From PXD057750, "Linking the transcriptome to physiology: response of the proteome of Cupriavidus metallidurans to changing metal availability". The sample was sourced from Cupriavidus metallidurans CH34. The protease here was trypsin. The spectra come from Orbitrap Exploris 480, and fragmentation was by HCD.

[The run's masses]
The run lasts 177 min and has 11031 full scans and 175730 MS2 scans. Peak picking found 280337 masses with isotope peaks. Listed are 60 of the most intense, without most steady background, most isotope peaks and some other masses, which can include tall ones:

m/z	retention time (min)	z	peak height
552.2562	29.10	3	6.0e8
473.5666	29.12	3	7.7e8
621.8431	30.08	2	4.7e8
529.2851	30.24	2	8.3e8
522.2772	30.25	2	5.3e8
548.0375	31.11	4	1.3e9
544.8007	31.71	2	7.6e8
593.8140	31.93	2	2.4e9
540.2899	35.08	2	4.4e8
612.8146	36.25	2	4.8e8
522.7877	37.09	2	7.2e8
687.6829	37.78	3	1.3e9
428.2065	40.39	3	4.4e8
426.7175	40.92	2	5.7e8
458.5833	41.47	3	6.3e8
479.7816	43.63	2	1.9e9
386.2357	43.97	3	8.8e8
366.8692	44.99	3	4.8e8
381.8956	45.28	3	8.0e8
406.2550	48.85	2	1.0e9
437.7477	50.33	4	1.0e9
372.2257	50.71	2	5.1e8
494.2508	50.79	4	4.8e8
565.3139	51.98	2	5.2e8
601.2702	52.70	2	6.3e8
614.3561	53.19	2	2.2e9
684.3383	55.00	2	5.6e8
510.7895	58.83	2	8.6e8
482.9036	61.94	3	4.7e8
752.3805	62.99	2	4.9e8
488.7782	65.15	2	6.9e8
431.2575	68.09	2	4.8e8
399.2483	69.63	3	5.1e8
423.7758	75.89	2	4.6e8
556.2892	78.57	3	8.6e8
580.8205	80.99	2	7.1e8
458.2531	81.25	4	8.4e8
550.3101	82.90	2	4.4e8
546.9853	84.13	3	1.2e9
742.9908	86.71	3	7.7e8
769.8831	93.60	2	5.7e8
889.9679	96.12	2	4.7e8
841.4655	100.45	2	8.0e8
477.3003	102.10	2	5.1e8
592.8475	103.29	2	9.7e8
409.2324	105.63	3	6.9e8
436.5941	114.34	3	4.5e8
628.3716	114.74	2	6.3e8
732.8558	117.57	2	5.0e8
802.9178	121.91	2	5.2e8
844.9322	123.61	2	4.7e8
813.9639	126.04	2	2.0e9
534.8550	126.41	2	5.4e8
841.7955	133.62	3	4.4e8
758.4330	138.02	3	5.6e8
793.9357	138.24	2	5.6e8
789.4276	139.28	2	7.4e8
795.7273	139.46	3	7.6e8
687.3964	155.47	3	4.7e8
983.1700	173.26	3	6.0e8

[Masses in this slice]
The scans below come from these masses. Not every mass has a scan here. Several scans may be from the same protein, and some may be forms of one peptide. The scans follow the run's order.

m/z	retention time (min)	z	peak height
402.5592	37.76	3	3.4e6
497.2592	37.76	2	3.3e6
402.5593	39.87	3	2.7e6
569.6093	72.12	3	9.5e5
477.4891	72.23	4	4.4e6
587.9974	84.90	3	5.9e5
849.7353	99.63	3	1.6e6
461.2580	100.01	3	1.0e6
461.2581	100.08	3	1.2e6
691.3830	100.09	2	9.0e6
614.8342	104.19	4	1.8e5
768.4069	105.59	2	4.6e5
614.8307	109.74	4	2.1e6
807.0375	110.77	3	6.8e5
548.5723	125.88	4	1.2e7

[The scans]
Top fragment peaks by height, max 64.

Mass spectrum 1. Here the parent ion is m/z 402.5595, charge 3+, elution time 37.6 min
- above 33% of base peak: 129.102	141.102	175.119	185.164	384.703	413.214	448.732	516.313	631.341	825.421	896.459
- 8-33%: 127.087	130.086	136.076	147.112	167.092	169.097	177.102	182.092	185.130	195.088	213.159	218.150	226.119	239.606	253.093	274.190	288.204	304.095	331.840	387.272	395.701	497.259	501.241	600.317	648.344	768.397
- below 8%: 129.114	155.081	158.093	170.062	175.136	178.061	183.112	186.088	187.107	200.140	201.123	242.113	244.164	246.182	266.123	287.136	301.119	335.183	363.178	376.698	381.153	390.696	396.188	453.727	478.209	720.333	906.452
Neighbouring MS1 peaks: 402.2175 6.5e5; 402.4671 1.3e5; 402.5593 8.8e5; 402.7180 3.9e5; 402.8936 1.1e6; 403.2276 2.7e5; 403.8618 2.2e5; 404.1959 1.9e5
Labelled peaks:
mz,ion
175.12,y1
274.19,y2
387.27,y3
516.31,y4
631.34,y5
768.40,y6
384.70,y6++
825.42,y7
413.21,y7++
896.46,y8
448.73,y8++
497.26,y9++
331.84,y9+++
213.16,b2
158.09,y1-NH3
185.16,a2
141.10,PA-CO internal
167.09,GH-CO internal
169.10,PA internal
195.09,GH internal
226.12,PAG internal
253.09,HD internal
266.12,AGH internal
363.18,PAGH internal
381.15,AGHD internal
129.11,imm R
Best candidate: VLPAGHDELVR
Reliability: 0.99
Source protein: Transcriptional regulator, PadR-like family (Rmet_3673, Q1LH31)

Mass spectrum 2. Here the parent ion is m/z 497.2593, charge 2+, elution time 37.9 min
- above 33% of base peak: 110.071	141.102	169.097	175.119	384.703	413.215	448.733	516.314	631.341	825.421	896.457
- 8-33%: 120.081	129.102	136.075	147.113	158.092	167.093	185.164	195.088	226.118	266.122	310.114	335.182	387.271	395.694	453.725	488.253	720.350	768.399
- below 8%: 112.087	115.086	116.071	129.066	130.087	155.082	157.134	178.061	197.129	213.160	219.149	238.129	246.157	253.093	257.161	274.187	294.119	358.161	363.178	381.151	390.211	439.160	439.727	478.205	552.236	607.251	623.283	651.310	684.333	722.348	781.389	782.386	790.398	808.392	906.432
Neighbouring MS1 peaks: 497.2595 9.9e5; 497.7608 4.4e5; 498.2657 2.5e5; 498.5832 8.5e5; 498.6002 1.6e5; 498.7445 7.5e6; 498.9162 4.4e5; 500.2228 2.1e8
Against scan 1, the neutral mass is about 212.15 Da lighter. The two peak together, so the shorter may have broken off the longer in the ion source. The peaks in common include that scan's y4, y5, y6, y6++, y7, y7++, y8 and y8++.
Labelled peaks:
mz,ion
175.12,y1
274.19,y2
387.27,y3
516.31,y4
631.34,y5
768.40,y6
384.70,y6++
825.42,y7
413.22,y7++
896.46,y8
448.73,y8++
169.10,b2
226.12,b3
363.18,b4
478.21,b5
607.25,b6
158.09,y1-NH3
257.16,y2-NH3
808.39,y7-NH3
439.73,y8-H2O++
141.10,a2
335.18,a4
488.25,precursor-H2O++
129.07,AG internal
167.09,GH-CO internal
185.16,LV-CO internal
195.09,GH internal
213.16,LV internal
253.09,HD internal
266.12,AGH internal
310.11,GHD internal
358.16,DEL internal
381.15,AGHD internal
439.16,GHDE internal
110.07,imm H
112.09,imm R-NH3
Best candidate: PAGHDELVR
Reliability: 0.99
Source protein: Transcriptional regulator, PadR-like family (Rmet_3673, Q1LH31)

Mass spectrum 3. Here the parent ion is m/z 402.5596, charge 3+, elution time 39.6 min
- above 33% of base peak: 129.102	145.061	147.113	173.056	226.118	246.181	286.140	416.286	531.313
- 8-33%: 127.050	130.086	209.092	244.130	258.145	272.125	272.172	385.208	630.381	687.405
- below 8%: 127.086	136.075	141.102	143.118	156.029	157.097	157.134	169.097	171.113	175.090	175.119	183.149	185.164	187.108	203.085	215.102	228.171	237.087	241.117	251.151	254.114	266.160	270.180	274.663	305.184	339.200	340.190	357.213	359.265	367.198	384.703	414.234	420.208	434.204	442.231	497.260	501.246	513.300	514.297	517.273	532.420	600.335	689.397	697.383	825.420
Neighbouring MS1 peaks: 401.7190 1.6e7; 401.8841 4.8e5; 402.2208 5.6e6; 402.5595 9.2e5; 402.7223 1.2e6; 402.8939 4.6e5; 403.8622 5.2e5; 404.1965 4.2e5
The same precursor as scan 1, but 2 min later. Recurring here: that scan's y1, y6++, y7 and y9++.
Labelled peaks:
mz,ion
175.12,y1
384.70,y6++
825.42,y7
497.26,y9++
185.16,a2
Best candidate: VLPAGHDELVR
Reliability: 0.65
Source protein: Transcriptional regulator, PadR-like family (Rmet_3673, Q1LH31), if the peptide is right
Probably co-isolated: DGVDGLVK [z=2] - y1 147.11, b2 173.06, y2 246.18, b3 272.13, y3 359.27, y4 416.29, y5 531.31, y6 630.38, y7 687.41

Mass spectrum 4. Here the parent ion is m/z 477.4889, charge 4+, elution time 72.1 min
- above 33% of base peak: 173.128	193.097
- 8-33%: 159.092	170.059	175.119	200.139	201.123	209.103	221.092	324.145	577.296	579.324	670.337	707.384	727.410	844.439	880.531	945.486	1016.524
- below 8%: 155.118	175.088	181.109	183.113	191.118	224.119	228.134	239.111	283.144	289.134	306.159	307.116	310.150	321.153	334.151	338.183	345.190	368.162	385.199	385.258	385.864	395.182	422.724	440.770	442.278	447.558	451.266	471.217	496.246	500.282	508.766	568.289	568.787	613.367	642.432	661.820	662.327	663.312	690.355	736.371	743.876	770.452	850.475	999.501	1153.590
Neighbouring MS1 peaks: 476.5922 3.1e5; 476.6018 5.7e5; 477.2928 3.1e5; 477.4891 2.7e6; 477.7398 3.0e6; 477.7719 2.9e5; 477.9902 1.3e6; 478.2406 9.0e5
Labelled peaks:
mz,ion
175.12,y1
338.18,y2
451.27,y3
579.32,y4
707.38,y5
844.44,y6
422.72,y6++
945.49,y7
1016.52,y8
508.77,y8++
1153.59,y9
577.30,y9++
385.20,y9+++
670.34,y10++
743.88,y11++
496.25,y11+++
201.12,b2
321.15,y2-NH3
690.36,y5-NH3
999.50,y8-NH3
568.29,y9-H2O++
568.79,y9-NH3++
661.82,y10-NH3++
183.11,b2-H2O
173.13,a2
181.11,HA-CO internal
193.10,GY-CO internal
209.10,HA internal
221.09,GY internal
310.15,HAT internal
324.15,WH internal
368.16,GYF internal
395.18,WHA internal
471.22,FWH internal
159.09,imm W
662.33,y10-NH3++ isotope
Best candidate: SIGYFWHATHQQIYR
Reliability: 0.99
Source protein: Transcriptional regulator, PadR-like family (Rmet_3673, Q1LH31)

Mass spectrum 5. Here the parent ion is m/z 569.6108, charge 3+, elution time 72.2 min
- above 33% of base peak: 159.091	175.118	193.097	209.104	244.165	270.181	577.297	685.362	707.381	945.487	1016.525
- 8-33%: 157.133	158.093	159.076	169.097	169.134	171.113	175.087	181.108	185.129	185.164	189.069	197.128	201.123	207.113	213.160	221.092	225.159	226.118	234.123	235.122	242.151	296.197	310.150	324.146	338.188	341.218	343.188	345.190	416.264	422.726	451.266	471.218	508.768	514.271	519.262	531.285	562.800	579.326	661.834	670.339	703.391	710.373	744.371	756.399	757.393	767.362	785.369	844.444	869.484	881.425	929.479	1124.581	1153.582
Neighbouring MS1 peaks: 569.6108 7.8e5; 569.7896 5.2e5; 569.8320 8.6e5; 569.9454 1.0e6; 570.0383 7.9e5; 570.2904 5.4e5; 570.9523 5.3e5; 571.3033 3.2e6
Compared with scan 4, this peptide measures about 200.12 Da lighter. Shared peaks include that scan's y6, y6++, y7, y8, y8++, y9, y9++ and y10++.
Labelled peaks:
mz,ion
175.12,y1
338.19,y2
451.27,y3
579.33,y4
707.38,y5
844.44,y6
422.73,y6++
945.49,y7
1016.53,y8
508.77,y8++
1153.58,y9
577.30,y9++
670.34,y10++
221.09,b2
158.09,y1-NH3
661.83,y10-NH3++
193.10,a2
181.11,HA-CO internal
209.10,HA internal
242.15,QI internal
310.15,HAT internal
324.15,WH internal
159.09,imm W
Best candidate: GYFWHATHQQIYR
Reliability: 0.99
Source protein: Transcriptional regulator, PadR-like family (Rmet_3673, Q1LH31)

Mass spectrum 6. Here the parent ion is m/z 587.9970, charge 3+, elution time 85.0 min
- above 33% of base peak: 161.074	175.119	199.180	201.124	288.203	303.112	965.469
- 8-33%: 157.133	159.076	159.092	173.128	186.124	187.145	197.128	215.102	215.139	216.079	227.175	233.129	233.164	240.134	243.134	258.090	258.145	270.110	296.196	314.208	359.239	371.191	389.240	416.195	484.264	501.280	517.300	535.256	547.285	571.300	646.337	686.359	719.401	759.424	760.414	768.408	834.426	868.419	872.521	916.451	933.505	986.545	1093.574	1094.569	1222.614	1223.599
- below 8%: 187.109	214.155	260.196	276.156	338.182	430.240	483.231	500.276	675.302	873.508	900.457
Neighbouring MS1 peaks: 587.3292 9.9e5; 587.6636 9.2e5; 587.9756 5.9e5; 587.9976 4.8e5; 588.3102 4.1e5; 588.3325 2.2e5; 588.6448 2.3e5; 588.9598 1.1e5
Labelled peaks:
mz,ion
175.12,y1
359.24,y3
868.42,y8
965.47,y9
483.23,y9++
1093.57,y10
547.29,y10++
1222.61,y11
768.41,y14++
227.18,b2
314.21,b3
296.20,b3-H2O
199.18,a2
1094.57,y10 isotope
Best candidate: LISLIEKPSSGYDLAR
Reliability: 0.99
Source protein: Transcriptional regulator, PadR-like family (Rmet_3673, Q1LH31)

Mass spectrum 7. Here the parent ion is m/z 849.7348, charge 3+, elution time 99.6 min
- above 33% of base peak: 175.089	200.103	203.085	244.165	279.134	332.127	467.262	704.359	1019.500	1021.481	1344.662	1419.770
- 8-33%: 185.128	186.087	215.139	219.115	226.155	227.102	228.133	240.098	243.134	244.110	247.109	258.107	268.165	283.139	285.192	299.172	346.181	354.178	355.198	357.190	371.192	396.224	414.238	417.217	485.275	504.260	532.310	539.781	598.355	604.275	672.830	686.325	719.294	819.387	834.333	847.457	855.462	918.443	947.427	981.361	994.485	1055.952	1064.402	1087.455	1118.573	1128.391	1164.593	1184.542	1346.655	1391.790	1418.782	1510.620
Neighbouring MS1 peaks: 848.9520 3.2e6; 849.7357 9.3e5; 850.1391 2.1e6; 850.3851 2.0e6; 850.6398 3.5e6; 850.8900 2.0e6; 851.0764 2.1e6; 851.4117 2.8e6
Labelled peaks:
mz,ion
532.31,y5
704.36,y7
819.39,y8
918.44,y9
1019.50,y10
1118.57,y11
1344.66,y13
672.83,y13++
203.09,b2
332.13,b3
175.09,a2
240.10,GAE-H2O internal
258.11,GAE internal
357.19,LGW internal
371.19,AELG internal
Best candidate: MAELGWIASDEPEVTVDGDGAEKK
Reliability: 0.90
Source protein: Transcriptional regulator, PadR-like family (Rmet_3673, Q1LH31)

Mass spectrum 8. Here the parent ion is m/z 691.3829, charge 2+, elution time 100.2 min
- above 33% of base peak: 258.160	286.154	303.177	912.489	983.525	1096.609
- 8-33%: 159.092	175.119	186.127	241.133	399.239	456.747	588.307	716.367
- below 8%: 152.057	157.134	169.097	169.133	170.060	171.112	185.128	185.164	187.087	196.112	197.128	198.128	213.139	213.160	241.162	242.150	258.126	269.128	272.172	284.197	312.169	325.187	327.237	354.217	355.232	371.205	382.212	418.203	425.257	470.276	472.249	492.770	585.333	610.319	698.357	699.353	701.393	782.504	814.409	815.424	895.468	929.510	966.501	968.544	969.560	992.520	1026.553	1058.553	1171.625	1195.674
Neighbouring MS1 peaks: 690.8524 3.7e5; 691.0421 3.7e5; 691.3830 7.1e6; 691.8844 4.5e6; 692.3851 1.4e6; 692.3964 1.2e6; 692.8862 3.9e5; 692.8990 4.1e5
Labelled peaks:
mz,ion
175.12,y1
303.18,y2
418.20,y3
588.31,y5
716.37,y6
912.49,y8
456.75,y8++
983.53,y9
1096.61,y10
1195.67,y11
286.15,b2
399.24,b3
470.28,b4
698.36,y6-H2O
895.47,y8-NH3
966.50,y9-NH3
258.16,a2
157.13,LA-CO internal
169.10,AP internal
169.13,PV-CO internal
171.11,GL internal
185.13,LA internal
185.16,VL-CO internal
197.13,PV internal
213.16,VL internal
284.20,VLA internal
325.19,PVQ internal
610.32,PVQGLD internal
159.09,imm W
Best candidate: WVLAPVQGLDQR
Reliability: 0.99
Source protein: Transcriptional regulator, PadR-like family (Rmet_3673, Q1LH31)

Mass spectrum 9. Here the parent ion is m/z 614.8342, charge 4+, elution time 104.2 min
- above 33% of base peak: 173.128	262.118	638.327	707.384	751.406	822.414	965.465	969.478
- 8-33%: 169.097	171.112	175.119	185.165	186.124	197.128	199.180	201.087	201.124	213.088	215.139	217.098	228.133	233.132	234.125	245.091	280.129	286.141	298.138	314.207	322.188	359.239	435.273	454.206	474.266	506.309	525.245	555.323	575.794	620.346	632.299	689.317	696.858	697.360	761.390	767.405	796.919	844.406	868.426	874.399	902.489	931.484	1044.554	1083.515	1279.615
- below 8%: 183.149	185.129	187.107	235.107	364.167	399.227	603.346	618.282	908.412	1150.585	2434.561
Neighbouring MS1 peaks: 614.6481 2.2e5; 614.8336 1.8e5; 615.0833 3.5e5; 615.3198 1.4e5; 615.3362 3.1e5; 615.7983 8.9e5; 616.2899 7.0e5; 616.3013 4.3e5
Against scan 6, the neutral mass is about 694.34 Da heavier. Shared peaks include scan 6's y1, y3, y8 and y9.
Labelled peaks:
mz,ion
175.12,y1
359.24,y3
474.27,y4
868.43,y8
965.47,y9
1150.59,y10
575.79,y10++
1279.62,y11
696.86,y12++
796.92,y14++
454.21,b4
525.25,b5
638.33,b6
751.41,b7
314.21,LIS internal
322.19,HAL internal
435.27,HALL internal
697.36,y12++ isotope
Best candidate: STQHALLISLIEK[+57.0215]PSSGYDLAR
Reliability: 0.90
Source protein: Transcriptional regulator, PadR-like family (Rmet_3673, Q1LH31)

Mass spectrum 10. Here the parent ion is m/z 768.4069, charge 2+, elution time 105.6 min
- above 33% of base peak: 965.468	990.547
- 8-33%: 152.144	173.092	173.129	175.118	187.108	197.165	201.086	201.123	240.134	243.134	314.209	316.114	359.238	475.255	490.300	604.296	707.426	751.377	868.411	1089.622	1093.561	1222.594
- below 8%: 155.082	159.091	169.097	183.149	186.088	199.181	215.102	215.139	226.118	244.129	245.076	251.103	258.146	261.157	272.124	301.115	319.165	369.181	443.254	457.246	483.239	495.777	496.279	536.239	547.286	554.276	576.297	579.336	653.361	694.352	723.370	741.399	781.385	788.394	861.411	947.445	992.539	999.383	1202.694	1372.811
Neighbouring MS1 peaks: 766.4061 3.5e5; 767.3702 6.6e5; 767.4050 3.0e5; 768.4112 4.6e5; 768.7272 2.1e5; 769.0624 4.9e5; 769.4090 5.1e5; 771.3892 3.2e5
Compared with scan 6, the neutral mass is about 226.17 Da lighter. The peaks in common include that scan's y1, y3, y8, y9, y9++, y10, y10++ and y11.
Labelled peaks:
mz,ion
175.12,y1
359.24,y3
694.35,y6
781.39,y7
868.41,y8
965.47,y9
483.24,y9++
1093.56,y10
547.29,y10++
1222.59,y11
201.12,b2
314.21,b3
443.25,b4
457.25,y4-NH3
947.45,y9-H2O
173.13,a2
215.14,IE-CO internal
240.13,EK-H2O internal
243.13,IE internal
258.15,EK internal
272.12,PSS internal
Best candidate: SLIEKPSSGYDLAR
Reliability: 0.99
Source protein: Transcriptional regulator, PadR-like family (Rmet_3673, Q1LH31)

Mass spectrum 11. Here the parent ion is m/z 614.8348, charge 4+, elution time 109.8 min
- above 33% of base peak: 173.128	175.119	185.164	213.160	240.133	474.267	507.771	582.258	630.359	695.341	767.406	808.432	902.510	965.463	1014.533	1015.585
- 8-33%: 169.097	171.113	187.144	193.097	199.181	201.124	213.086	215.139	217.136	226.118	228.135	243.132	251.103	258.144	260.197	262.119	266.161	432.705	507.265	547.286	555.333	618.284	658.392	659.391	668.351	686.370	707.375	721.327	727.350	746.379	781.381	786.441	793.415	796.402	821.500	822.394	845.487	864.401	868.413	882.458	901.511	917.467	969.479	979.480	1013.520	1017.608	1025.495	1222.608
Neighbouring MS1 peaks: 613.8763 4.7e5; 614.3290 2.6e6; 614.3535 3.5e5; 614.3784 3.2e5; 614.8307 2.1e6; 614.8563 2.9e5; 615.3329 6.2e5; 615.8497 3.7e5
Labelled peaks:
mz,ion
175.12,y1
474.27,y4
781.38,y7
868.41,y8
965.46,y9
547.29,y10++
1222.61,y11
668.35,y12++
582.26,b5
695.34,b6
808.43,b7
786.44,b14-NH3++
Best candidate: [+57.0215]-STQHALLISLIEKPSSGYDLAR
Reliability: 0.40
Competing matches: STQH[+57.0215]ALLISLIEKPSSGYDLAR - 0.30
Source protein: Transcriptional regulator, PadR-like family (Rmet_3673, Q1LH31), if the peptide is right

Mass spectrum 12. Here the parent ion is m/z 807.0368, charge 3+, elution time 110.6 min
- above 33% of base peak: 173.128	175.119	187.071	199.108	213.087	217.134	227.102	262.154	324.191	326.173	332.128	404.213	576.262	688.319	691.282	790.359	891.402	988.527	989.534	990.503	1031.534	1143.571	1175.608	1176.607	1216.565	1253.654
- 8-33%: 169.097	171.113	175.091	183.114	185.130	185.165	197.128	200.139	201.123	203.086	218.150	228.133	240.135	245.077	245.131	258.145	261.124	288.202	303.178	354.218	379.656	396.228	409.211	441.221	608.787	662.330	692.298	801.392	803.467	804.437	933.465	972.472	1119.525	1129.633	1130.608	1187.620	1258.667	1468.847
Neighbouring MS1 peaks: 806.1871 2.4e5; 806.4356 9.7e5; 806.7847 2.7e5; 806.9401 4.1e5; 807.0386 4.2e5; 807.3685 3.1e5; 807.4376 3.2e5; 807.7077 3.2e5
Relative to scan 7, the neutral mass is about 128.09 Da lighter. The peaks in common include that scan's b2 and b3. Shifted by that mass: that scan's y5 to 404.21 (y4 here), y7 to 576.26 (y6 here), y8 to 691.28 (y7 here), y9 to 790.36 (y8 here), y10 to 891.40 (y9 here).
Labelled peaks:
mz,ion
404.21,y4
576.26,y6
691.28,y7
790.36,y8
891.40,y9
1119.53,y11
1216.57,y12
608.79,y12++
203.09,b2
332.13,b3
688.32,b6
801.39,b7
258.15,y2-H2O
972.47,y10-H2O
175.09,a2
326.17,PEV internal
Best candidate: MAELGWIASDEPEVTVDGDGAEK
Reliability: 0.99
Source protein: Transcriptional regulator, PadR-like family (Rmet_3673, Q1LH31)

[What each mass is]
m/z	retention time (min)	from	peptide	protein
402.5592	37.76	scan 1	VLPAGHDELVR	Transcriptional regulator, PadR-like family (Q1LH31)
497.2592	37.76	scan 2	PAGHDELVR	Transcriptional regulator, PadR-like family (Q1LH31)
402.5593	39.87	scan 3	VLPAGHDELVR (uncertain)	Transcriptional regulator, PadR-like family (Q1LH31), if the peptide is right
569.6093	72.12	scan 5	GYFWHATHQQIYR	Transcriptional regulator, PadR-like family (Q1LH31)
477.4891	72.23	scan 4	SIGYFWHATHQQIYR	Transcriptional regulator, PadR-like family (Q1LH31)
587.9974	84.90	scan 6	LISLIEKPSSGYDLAR	Transcriptional regulator, PadR-like family (Q1LH31)
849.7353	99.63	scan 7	MAELGWIASDEPEVTVDGDGAEKK	Transcriptional regulator, PadR-like family (Q1LH31)
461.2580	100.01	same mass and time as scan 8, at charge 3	WVLAPVQGLDQR	Transcriptional regulator, PadR-like family (Q1LH31)
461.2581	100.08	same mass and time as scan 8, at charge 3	WVLAPVQGLDQR	Transcriptional regulator, PadR-like family (Q1LH31)
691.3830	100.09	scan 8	WVLAPVQGLDQR	Transcriptional regulator, PadR-like family (Q1LH31)
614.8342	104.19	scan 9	STQHALLISLIEK[+57.0215]PSSGYDLAR	Transcriptional regulator, PadR-like family (Q1LH31)
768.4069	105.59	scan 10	SLIEKPSSGYDLAR	Transcriptional regulator, PadR-like family (Q1LH31)
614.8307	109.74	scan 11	[+57.0215]-STQHALLISLIEKPSSGYDLAR (only a guess)	Transcriptional regulator, PadR-like family (Q1LH31), if the peptide is right
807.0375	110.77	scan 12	MAELGWIASDEPEVTVDGDGAEK	Transcriptional regulator, PadR-like family (Q1LH31)
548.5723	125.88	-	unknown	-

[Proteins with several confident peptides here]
- Scans 1, 2, 4, 5, 6, 7, 8, 9, 10 and 12: 10 peptides of Transcriptional regulator, PadR-like family (Rmet_3673, Q1LH31). These scans cover residues 2-23, 28-42, 47-70 and 78-100 of its 189 residues. Scans 3 and 11 may belong here too.